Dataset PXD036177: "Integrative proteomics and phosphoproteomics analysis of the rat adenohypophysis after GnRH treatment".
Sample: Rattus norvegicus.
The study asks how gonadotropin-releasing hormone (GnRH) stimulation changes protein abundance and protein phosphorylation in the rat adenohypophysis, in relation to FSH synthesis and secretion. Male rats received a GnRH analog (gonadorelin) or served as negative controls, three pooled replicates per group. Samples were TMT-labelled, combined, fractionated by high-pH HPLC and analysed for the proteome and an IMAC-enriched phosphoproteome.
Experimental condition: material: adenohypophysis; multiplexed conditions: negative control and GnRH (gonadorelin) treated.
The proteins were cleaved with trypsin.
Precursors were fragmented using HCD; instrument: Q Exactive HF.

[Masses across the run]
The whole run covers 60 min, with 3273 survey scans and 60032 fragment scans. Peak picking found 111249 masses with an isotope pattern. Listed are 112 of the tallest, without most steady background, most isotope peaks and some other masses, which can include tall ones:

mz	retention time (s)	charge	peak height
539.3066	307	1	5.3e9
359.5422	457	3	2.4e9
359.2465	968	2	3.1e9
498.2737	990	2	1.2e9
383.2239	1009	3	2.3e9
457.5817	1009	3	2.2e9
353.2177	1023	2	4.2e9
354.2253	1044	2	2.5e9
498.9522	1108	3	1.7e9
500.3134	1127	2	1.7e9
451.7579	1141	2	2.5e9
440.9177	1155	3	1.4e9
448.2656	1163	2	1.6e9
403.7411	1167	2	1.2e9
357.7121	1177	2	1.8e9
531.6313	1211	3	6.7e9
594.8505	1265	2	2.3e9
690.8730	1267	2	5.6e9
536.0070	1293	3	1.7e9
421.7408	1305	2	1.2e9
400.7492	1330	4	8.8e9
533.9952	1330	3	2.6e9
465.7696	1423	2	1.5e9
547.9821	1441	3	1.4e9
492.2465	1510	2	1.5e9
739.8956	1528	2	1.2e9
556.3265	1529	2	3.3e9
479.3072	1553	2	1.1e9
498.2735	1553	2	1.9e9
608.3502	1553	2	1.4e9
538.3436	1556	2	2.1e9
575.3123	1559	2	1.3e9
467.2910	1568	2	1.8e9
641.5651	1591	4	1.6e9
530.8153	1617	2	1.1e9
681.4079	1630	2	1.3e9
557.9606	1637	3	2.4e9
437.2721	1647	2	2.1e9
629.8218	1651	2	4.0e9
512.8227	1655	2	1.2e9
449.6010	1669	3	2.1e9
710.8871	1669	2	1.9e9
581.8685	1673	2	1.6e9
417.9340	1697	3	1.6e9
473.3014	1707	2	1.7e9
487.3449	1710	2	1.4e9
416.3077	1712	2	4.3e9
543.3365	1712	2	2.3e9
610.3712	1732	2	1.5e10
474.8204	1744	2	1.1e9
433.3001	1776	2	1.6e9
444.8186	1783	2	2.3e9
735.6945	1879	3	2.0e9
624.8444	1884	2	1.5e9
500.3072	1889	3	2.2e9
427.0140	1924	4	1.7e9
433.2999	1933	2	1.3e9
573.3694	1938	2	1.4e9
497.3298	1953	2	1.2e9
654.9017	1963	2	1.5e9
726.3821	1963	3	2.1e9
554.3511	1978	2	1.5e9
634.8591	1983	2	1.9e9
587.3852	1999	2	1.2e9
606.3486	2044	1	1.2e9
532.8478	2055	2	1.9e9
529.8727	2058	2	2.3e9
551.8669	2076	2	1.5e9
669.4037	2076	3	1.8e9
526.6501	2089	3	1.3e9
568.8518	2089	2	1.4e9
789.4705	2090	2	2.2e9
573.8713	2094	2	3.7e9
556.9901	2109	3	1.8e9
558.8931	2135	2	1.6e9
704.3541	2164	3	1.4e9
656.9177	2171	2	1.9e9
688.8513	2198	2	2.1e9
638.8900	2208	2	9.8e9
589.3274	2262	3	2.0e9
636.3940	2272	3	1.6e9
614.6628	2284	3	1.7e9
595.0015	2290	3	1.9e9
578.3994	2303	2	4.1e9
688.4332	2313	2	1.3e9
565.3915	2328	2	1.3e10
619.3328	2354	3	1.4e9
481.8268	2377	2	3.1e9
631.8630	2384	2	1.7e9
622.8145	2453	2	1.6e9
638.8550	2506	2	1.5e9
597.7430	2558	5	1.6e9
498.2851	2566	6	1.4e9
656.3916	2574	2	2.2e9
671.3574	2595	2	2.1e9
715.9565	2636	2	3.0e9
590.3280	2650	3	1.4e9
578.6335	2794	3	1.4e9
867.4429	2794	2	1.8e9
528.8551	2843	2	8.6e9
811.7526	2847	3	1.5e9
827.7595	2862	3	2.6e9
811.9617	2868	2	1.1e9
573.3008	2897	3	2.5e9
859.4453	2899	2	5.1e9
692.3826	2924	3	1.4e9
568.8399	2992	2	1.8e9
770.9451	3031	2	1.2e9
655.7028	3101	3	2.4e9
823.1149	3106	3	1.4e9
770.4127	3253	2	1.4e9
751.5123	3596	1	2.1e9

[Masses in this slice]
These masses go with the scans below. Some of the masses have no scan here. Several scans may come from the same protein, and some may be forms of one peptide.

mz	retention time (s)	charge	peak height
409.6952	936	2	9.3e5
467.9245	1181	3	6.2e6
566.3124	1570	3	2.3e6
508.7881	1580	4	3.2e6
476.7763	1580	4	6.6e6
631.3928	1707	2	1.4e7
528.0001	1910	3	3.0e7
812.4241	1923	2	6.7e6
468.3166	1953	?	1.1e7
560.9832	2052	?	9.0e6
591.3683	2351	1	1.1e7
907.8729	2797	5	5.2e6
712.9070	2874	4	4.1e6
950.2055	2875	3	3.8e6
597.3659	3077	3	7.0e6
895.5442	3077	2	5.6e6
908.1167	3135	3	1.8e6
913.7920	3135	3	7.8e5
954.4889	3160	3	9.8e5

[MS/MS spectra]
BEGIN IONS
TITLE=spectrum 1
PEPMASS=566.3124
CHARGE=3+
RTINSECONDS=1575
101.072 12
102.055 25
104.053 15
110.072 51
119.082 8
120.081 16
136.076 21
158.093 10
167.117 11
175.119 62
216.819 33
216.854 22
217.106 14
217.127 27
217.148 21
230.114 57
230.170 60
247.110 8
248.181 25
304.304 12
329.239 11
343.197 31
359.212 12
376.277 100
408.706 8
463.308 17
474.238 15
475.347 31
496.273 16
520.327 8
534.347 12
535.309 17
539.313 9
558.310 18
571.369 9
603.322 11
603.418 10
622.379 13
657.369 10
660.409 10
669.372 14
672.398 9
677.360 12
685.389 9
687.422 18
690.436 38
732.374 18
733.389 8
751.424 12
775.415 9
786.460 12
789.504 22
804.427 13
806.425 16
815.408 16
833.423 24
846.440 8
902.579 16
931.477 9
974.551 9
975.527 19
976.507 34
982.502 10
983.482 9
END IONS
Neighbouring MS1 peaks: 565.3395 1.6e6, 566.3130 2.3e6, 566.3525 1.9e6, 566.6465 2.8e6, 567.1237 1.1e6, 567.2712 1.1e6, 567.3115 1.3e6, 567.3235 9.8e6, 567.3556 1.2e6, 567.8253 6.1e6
What each peak is: immonium Q at 101.072, immonium E at 102.055, immonium M at 104.053, tag ion at 230.170, y1 at 376.277, y2 at 475.347, y3 at 622.379, y4-CH4SO at 687.422, b5 at 732.374, y4 at 751.424, b6-H2O at 815.408, b6 at 833.423
Hits: {"(+229.16)-STGQETIEM(+15.99)VK(+229.16)": "high, 99%"}
Source protein: Desmocollin 2 (Dsc2, D3ZJR7)

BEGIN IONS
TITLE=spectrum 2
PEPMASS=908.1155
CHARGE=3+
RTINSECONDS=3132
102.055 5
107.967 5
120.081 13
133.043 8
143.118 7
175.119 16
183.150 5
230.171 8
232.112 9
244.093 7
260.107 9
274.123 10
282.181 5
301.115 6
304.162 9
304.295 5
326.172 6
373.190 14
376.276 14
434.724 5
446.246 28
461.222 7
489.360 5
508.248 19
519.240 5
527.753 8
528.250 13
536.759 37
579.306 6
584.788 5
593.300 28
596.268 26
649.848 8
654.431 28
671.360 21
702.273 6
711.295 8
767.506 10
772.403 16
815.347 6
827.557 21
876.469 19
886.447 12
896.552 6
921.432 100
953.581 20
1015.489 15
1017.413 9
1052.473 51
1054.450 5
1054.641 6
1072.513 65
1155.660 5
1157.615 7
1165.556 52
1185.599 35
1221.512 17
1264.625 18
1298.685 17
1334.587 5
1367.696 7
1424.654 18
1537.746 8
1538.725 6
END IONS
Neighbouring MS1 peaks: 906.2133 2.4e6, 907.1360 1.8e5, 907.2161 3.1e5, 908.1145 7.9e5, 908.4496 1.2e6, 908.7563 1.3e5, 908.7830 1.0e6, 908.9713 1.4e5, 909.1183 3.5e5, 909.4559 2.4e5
What each peak is: immonium E at 102.055, immonium C(cam) at 133.043, y1 at 175.119, tag ion at 230.171, int C(+57.02)V-CO at 232.112, int NE at 244.093, int C(+57.02)V at 260.107, int LC(+57.02) at 274.123, int NEG at 301.115, y2 at 304.162, int PLD at 326.172, int LC(+57.02)V at 373.190, b2 at 446.246, y7++ at 461.222, y4 at 596.268, b4 at 671.360, y5 at 711.295, b5 at 772.403, b6 at 886.447, y7 at 921.432, b7 at 1015.489, y8 at 1052.473, b8 at 1072.513, y9 at 1165.556, b9 at 1185.599, y10 at 1264.625, b10 at 1298.685, y11 at 1424.654, y12 at 1537.746
Hits: {"(+229.16)-TDPQTNEGILC(+57.02)VIMPLDYEER": "high, 99%"}
Source protein: Desmocollin 2 (Dsc2, D3ZJR7)

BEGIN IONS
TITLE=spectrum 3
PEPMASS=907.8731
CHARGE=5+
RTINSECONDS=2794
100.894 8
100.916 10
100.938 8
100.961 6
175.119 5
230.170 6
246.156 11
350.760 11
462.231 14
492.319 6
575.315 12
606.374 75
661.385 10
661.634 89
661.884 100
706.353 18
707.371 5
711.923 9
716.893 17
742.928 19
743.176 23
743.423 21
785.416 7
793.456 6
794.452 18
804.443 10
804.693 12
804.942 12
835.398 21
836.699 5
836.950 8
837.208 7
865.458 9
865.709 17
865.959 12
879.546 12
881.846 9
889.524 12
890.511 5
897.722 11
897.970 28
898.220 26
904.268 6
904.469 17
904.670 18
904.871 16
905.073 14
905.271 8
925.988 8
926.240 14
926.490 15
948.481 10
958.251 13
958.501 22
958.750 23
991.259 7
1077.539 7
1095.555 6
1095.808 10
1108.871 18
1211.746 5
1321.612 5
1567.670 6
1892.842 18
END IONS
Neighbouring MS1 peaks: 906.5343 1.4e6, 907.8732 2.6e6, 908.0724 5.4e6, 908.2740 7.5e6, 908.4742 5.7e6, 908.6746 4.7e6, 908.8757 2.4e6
What each peak is: y1 at 175.119, tag ion at 230.170, y2 at 246.156, b2++ at 350.760, y4 at 462.231, b5++ at 492.319, y5 at 575.315, b7++ at 606.374, y6 at 706.353, b9++ at 711.923, y7 at 835.398, b18+++ at 881.846, p-H2O^5 at 904.268, p-NH3^5 at 904.469, p-NH3^5 isotope at 904.670, p-NH3^5 2nd isotope at 904.871, p-NH3^5 3rd isotope at 905.073, y8 at 948.481, y9 at 1077.539, y27+++ at 1108.871, b7 at 1211.746, y11 at 1321.612, y13 at 1567.670, y16 at 1892.842
Hits: {"(+229.16)-LK(+229.16)PGEIDPNPETK(+229.16)PARPDPIDMDEDELEMLSEAR": "fairly high, 90%"}
Source protein: Cell division cycle 5-like protein (Cdc5l, O08837)

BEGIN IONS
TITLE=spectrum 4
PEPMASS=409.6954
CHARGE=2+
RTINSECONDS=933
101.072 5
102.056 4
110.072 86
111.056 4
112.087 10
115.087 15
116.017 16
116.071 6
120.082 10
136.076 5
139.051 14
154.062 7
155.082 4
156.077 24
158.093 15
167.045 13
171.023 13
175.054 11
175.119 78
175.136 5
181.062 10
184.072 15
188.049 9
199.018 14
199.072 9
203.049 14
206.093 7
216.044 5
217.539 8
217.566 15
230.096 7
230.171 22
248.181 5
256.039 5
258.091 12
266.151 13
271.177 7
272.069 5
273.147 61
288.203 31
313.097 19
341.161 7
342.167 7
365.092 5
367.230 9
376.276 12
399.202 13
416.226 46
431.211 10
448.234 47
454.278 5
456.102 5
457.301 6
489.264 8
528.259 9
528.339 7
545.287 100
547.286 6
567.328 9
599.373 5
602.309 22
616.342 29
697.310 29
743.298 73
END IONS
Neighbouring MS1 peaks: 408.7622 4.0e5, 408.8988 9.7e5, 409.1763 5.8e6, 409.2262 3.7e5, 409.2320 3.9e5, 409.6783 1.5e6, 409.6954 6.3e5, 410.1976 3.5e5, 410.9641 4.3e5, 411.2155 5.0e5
What each peak is: immonium R-NH3 at 112.087, y1-NH3 at 158.093, a1 at 175.054, y1 at 175.119, b1 at 203.049, b2-H2O at 272.069, y4-NH3 at 399.202, y4 at 416.226, y6 at 616.342
Hits: {"(+42.01)-C(+57.02)SLPGSR": "very low, 30%"}
Source protein: N-acyl-aromatic-L-amino acid amidohydrolase (carboxylate-forming) (Acy3, Q5M876), if the peptide is right

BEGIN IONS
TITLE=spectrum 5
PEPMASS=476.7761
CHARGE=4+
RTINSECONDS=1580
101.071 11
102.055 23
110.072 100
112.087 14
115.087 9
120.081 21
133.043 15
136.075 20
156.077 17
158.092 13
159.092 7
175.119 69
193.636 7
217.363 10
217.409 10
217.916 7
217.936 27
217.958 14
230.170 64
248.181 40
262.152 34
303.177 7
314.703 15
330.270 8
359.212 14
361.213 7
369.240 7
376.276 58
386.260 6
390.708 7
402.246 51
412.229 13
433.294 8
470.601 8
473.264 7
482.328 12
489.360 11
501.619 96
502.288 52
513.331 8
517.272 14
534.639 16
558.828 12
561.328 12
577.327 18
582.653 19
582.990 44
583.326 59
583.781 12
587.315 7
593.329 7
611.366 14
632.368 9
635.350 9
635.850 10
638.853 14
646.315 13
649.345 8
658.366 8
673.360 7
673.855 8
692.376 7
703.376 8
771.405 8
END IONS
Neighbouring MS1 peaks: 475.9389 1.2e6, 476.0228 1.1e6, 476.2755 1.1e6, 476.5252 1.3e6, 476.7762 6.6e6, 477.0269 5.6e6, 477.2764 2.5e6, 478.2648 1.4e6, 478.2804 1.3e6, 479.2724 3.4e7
What each peak is: immonium Q at 101.071, immonium E at 102.055, immonium R-NH3 at 112.087, immonium C(cam) at 133.043, y1-NH3 at 158.092, y1 at 175.119, b1++ at 193.636, tag ion at 230.170, y2 at 303.177, b3++ at 314.703, y3 at 402.246, b2-NH3 at 482.328, b8+++ at 501.619, y6++ at 502.288, y4 at 517.272, b9+++ at 534.639, y7++ at 558.828, b10+++ at 577.327, b3-NH3 at 611.366, y8++ at 638.853, y5 at 646.315, y9++ at 703.376, b4-NH3 at 771.405
Hits: {"(+229.16)-RLEC(+57.02)LK(+229.16)EDVQR": "high, 99%"}
Source protein: Cell division cycle 5-like protein (Cdc5l, O08837)

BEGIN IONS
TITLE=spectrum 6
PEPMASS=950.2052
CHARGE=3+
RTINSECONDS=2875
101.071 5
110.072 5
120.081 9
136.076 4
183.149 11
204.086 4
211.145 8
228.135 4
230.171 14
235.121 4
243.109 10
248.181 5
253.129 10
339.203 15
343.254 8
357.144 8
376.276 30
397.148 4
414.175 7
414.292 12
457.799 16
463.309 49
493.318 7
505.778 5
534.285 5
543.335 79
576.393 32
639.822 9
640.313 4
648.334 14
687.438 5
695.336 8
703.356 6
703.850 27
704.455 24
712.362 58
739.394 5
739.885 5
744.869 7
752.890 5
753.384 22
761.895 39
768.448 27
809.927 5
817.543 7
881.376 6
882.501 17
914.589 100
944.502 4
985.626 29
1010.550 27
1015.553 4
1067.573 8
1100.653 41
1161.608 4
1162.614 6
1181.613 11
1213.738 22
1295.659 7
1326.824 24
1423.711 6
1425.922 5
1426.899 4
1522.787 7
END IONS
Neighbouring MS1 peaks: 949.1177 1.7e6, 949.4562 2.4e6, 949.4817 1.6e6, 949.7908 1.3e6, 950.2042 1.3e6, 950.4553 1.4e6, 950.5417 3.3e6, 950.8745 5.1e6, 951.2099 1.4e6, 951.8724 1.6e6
What each peak is: immonium Q at 101.071, int PI-CO at 183.149, int PI at 211.145, int QV at 228.135, tag ion at 230.171, int QN at 243.109, int PIQ at 339.203, b1 at 343.254, y1 at 376.276, int NQGN at 414.175, b2 at 414.292, y6++ at 457.799, y2 at 463.309, y7++ at 493.318, b3 at 543.335, y3 at 576.393, y4 at 704.455, b5 at 768.448, y5 at 817.543, y6 at 914.589, y7 at 985.626, b7 at 1010.550, b8 at 1067.573, y8 at 1100.653, b9 at 1181.613, y9 at 1213.738, b10 at 1295.659, y10 at 1326.824, b11 at 1423.711, b12 at 1522.787
Hits: {"(+229.16)-LAEPQNQGNNQVLLDAPIQLSK(+229.16)": "high, 99%"}
Source protein: ATP-binding cassette sub-family F member 3 (Abcf3, Q66H39)

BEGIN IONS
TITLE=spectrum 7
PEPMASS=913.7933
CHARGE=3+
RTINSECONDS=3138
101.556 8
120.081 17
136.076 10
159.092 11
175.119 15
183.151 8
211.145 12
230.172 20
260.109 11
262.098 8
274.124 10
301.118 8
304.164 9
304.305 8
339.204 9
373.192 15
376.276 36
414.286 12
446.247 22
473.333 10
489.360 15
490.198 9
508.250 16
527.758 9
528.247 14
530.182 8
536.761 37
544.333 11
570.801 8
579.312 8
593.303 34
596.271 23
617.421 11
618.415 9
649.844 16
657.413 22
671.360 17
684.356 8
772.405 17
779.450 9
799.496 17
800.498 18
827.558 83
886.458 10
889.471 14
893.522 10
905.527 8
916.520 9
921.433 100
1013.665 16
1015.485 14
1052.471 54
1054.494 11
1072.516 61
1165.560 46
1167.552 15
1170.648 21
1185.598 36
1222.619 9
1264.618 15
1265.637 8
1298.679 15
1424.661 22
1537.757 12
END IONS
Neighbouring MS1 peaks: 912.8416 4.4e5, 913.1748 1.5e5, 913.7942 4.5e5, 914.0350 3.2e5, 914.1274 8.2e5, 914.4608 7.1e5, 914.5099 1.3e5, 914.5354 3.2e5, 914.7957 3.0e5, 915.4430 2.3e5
What each peak is: immonium Y at 136.076, y1 at 175.119, tag ion at 230.172, int NEG at 301.118, y2 at 304.164, int LC(+57.02)V at 373.192, b2 at 446.247, y4 at 596.271, b4 at 671.360, b5 at 772.405, b6 at 886.458, y7 at 921.433, b7 at 1015.485, b8-H2O at 1054.494, b8 at 1072.516, b9 at 1185.598, b10 at 1298.679
Hits: {"(+229.16)-TDPQTNEGILC(+57.02)VIM(+15.99)PLDYEER at M+1": "fairly high, 90%"}
Source protein: Desmocollin 2 (Dsc2, D3ZJR7)

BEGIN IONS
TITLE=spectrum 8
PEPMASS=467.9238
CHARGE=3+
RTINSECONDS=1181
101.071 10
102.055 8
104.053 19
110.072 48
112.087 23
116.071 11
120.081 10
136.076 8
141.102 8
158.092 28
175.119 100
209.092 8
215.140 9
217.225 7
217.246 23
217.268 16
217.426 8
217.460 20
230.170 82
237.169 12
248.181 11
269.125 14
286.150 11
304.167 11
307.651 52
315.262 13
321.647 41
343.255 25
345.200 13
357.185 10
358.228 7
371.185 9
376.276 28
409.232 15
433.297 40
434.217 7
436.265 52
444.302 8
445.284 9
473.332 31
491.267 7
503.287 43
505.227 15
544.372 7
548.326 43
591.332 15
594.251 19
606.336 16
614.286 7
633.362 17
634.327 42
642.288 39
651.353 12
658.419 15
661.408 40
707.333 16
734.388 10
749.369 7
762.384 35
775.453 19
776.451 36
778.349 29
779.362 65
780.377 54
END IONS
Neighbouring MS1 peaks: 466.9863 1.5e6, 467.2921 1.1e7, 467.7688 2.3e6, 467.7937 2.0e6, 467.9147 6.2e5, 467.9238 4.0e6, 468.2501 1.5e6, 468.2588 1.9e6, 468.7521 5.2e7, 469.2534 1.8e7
What each peak is: immonium H at 110.072, tag ion at 230.170, b3++ at 321.647, b1 at 345.200, b4++ at 371.185, y1 at 376.276, y2 at 433.297, b2 at 505.227, y3 at 548.326, a3 at 614.286, b3 at 642.288, y4 at 661.408
Hits: {"(+229.16)-DC(+57.02)HVIDGK(+229.16)": "high, 99%"}
Source protein: Tubulin polymerization-promoting protein (Tppp, D3ZQL7)

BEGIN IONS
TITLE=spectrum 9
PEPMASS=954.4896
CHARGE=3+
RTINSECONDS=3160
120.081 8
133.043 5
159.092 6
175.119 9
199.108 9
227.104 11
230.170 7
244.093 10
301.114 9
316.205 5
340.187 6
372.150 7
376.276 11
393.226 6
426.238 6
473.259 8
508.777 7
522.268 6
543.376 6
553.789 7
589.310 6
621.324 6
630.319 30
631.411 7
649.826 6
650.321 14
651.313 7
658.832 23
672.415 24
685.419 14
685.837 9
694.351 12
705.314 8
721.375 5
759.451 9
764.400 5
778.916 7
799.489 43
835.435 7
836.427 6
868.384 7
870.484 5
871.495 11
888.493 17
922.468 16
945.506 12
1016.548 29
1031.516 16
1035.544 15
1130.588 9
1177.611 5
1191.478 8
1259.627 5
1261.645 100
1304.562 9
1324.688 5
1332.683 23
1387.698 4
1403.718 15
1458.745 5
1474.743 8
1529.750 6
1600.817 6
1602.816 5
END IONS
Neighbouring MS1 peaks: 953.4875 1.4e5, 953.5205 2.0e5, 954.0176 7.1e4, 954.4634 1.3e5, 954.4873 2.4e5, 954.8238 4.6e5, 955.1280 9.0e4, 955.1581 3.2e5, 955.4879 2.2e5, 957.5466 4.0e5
What each peak is: immonium F at 120.081, y1 at 175.119, int PE-CO at 199.108, int PE at 227.104, tag ion at 230.170, int NE at 244.093, int NEG at 301.114, int PEL at 340.187, int EGAN at 372.150, y3 at 393.226, y4 at 522.268, b3 at 543.376, y5 at 651.313, b4 at 672.415, b5 at 759.451, y6 at 764.400, y7 at 835.435, b6-H2O at 870.484, b6 at 888.493, y8 at 922.468, b7 at 945.506, b8 at 1016.548, y9 at 1035.544, b9 at 1130.588, b10 at 1259.627, y11 at 1261.645, y12 at 1332.683, b12 at 1387.698, y13 at 1403.718, b13 at 1458.745, y14 at 1474.743, b14 at 1529.750, b15 at 1600.817, y16 at 1602.816
Hits: {"(+229.16)-LSLESEGANEGAAAAPELSALEEAFR": "high, 99%"}
Source protein: Tubulin polymerization-promoting protein (Tppp, D3ZQL7)

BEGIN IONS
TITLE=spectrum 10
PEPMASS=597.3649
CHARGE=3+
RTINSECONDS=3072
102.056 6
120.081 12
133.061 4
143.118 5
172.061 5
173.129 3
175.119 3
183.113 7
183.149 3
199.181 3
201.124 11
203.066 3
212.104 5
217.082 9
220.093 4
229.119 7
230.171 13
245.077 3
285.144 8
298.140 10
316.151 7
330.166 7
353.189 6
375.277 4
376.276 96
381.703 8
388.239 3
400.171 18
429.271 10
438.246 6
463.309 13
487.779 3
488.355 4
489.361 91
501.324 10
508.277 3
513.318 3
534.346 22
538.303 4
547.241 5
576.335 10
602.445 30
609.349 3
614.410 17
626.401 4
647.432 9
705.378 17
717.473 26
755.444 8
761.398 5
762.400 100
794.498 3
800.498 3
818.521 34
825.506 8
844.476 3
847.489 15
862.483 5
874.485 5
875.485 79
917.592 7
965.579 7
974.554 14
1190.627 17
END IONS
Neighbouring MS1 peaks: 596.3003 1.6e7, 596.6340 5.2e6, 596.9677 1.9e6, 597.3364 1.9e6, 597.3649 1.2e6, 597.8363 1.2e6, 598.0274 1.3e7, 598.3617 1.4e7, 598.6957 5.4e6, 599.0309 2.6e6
What each peak is: immonium E at 102.056, y1 at 175.119, tag ion at 230.171, b2 at 388.239, b3 at 501.324, y4 at 513.318, b4 at 614.410, y5 at 626.401, y6 at 755.444, b6 at 825.506, y8 at 965.579
Hits: {"(+229.16)-SALLPNPLELQLPR": "fairly high, 90%"}
Source protein: Phosphatidylinositol 3,4,5-trisphosphate 5-phosphatase 2 (Inppl1, Q9WVR3)

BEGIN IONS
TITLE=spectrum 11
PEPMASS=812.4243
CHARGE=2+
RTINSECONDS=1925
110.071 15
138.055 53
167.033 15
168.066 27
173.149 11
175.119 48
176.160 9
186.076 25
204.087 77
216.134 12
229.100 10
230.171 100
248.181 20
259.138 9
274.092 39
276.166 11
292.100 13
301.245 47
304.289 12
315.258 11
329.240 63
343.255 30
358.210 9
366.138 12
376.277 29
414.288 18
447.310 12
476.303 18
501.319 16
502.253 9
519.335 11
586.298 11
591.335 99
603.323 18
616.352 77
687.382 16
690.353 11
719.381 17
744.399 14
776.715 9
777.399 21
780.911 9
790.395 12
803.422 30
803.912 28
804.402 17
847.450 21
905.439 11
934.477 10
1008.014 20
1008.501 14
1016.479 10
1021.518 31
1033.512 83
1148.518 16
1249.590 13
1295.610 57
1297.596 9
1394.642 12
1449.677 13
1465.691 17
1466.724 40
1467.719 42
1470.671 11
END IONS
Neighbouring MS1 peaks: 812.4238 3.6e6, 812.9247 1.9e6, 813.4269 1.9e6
What each peak is: y1 at 175.119, int PM at 229.100, tag ion at 230.171, y2-NH3 at 259.138, y2 at 276.166, a1 at 301.245, b1 at 329.240, y3-NH3 at 358.210, b2 at 476.303, y5-NH3 at 586.298, b3 at 591.335, y5 at 603.323, y6 at 690.353, b4 at 719.381, y7 at 777.399, p-H2O++ at 803.422, p-NH3++ at 803.912, b5 at 847.450, y8 at 905.439, b6 at 934.477, y9-NH3 at 1016.479, b7 at 1021.518, y9 at 1033.512, y10 at 1148.518, b9 at 1249.590, y11 at 1295.610
Hits: {"(+229.16)-VFDQQSSPMVTR": "high, 99%"}
Source protein: Phosphatidylinositol 3,4,5-trisphosphate 5-phosphatase 2 (Inppl1, Q9WVR3)

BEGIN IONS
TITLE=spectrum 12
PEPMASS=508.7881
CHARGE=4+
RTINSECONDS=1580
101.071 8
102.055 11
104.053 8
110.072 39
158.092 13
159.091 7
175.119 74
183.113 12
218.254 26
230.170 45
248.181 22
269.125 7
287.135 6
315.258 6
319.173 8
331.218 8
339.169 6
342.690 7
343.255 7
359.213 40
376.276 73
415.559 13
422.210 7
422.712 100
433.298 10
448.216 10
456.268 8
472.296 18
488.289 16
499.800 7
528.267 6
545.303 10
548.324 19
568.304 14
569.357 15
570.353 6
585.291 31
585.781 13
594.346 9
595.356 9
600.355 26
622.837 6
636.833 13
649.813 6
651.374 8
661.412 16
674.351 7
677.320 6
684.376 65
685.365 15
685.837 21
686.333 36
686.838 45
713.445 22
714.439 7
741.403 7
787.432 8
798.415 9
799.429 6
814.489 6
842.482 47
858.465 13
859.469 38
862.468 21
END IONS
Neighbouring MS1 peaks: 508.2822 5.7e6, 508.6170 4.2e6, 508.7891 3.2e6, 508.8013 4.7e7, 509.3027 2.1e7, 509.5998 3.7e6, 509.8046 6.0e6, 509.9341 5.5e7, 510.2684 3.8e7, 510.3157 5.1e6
Compared with scan 8, the neutral mass is about 630.37 Da heavier. Shared peaks include scan 8's y1, y2, y3 and y4. Shifted by that mass, divided by the ion's charge: that scan's b3++ to 636.833 (b6++ here).
What each peak is: immonium H at 110.072, tag ion at 230.170, a1 at 315.258, b1 at 343.255, y1 at 376.276, y2 at 433.298, b4++ at 488.289, y3 at 548.324, b5++ at 568.304, b6++ at 636.833, y4 at 661.412
Hits: {"(+229.16)-LC(+57.02)K(+229.16)DC(+57.02)HVIDGK(+229.16)": "fairly high, 95%"}
Source protein: Tubulin polymerization-promoting protein (Tppp, D3ZQL7)

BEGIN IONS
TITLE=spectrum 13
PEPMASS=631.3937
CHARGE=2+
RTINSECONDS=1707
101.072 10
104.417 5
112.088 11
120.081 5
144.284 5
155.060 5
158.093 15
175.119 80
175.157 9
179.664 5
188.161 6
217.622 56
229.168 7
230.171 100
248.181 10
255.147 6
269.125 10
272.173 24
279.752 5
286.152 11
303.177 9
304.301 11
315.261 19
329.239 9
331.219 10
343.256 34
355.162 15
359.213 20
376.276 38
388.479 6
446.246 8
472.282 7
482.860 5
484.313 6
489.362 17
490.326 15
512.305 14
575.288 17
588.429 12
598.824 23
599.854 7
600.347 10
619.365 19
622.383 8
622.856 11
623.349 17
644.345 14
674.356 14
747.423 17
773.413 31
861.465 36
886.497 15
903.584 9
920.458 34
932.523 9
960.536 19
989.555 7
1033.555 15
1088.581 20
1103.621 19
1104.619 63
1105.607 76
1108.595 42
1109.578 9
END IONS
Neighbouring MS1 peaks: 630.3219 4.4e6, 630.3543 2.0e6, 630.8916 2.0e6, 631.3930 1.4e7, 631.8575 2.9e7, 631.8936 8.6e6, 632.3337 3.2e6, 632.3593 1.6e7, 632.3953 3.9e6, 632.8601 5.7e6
What each peak is: tag ion at 230.171, a1 at 331.219, b1 at 359.213, y1 at 376.276, b2 at 446.246, y2 at 489.362, b3 at 575.288, y3 at 588.429, p-H2O++ at 622.383, b4 at 674.356
Hits: {"(+229.16)-ESEVVLK(+229.16)": "high, 99%"}
Source protein: ATP-binding cassette sub-family F member 3 (Abcf3, Q66H39)

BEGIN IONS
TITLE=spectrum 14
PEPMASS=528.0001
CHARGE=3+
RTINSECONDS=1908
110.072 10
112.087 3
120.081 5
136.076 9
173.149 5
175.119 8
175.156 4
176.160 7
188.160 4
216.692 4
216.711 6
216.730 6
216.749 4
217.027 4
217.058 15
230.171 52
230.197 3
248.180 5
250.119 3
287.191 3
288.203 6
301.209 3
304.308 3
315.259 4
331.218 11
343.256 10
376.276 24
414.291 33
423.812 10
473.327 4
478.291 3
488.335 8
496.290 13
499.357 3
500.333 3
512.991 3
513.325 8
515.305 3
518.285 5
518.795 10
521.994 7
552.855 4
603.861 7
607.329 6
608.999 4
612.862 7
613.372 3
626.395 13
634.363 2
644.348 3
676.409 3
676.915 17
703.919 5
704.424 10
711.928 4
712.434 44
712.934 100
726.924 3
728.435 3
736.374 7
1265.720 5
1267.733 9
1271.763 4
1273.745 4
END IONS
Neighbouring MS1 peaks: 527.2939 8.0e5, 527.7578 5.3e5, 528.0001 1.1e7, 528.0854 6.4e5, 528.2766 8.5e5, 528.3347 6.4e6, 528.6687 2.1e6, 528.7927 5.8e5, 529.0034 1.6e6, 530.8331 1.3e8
What each peak is: immonium F at 120.081, tag ion at 230.171, b1 at 331.218, y1 at 376.276, y3++ at 423.812, b2 at 478.291, y4++ at 488.335, p-H2O+++ at 521.994, y5++ at 552.855, b6++ at 603.861, b3 at 607.329, y6++ at 626.395, b4 at 736.374
Hits: {"(+229.16)-TFEELK(+229.16)K(+229.16)": "high, 99%"}
Source protein: Cell division cycle 5-like protein (Cdc5l, O08837)

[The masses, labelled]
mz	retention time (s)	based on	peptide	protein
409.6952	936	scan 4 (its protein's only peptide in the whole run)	(+42.01)-C(+57.02)SLPGSR (only a guess)	Acy3, if the peptide is right (rests on one peptide)
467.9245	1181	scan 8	(+229.16)-DC(+57.02)HVIDGK(+229.16)	Tppp
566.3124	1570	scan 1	(+229.16)-STGQETIEM(+15.99)VK(+229.16)	Dsc2
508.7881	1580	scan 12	(+229.16)-LC(+57.02)K(+229.16)DC(+57.02)HVIDGK(+229.16)	Tppp
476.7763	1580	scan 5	(+229.16)-RLEC(+57.02)LK(+229.16)EDVQR	Cdc5l
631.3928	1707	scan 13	(+229.16)-ESEVVLK(+229.16)	Abcf3
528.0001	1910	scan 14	(+229.16)-TFEELK(+229.16)K(+229.16)	Cdc5l
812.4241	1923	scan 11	(+229.16)-VFDQQSSPMVTR	Inppl1
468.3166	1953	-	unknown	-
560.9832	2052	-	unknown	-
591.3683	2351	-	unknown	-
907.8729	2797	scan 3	(+229.16)-LK(+229.16)PGEIDPNPETK(+229.16)PARPDPIDMDEDELEMLSEAR	Cdc5l
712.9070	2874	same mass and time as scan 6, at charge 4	(+229.16)-LAEPQNQGNNQVLLDAPIQLSK(+229.16)	Abcf3
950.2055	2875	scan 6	(+229.16)-LAEPQNQGNNQVLLDAPIQLSK(+229.16)	Abcf3
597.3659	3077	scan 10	(+229.16)-SALLPNPLELQLPR	Inppl1
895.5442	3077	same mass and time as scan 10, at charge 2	(+229.16)-SALLPNPLELQLPR	Inppl1
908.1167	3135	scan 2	(+229.16)-TDPQTNEGILC(+57.02)VIMPLDYEER	Dsc2
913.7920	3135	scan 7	(+229.16)-TDPQTNEGILC(+57.02)VIM(+15.99)PLDYEER at M+1	Dsc2
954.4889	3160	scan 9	(+229.16)-LSLESEGANEGAAAAPELSALEEAFR	Tppp

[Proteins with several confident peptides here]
- Scans 1, 2 and 7: 2 peptides of Desmocollin 2 (Dsc2, D3ZJR7). These scans cover residues 408-428 and 778-788 of its 902 residues.
- Scans 3, 5 and 14: 3 peptides of Cell division cycle 5-like protein (Cdc5l, O08837). These scans cover residues 123-156, 751-757 and 766-776 of its 802 residues.
- Scans 6 and 13: 2 peptides of ATP-binding cassette sub-family F member 3 (Abcf3, Q66H39). These scans cover residues 74-95 and 473-479 of its 709 residues.
- Scans 8, 9 and 12: 3 peptides of Tubulin polymerization-promoting protein (Tppp, D3ZQL7). These scans cover residues 30-55 and 78-88 of its 218 residues.
- Scans 10 and 11: 2 peptides of Phosphatidylinositol 3,4,5-trisphosphate 5-phosphatase 2 (Inppl1, Q9WVR3). These scans cover residues 235-246 and 1143-1156 of its 1257 residues.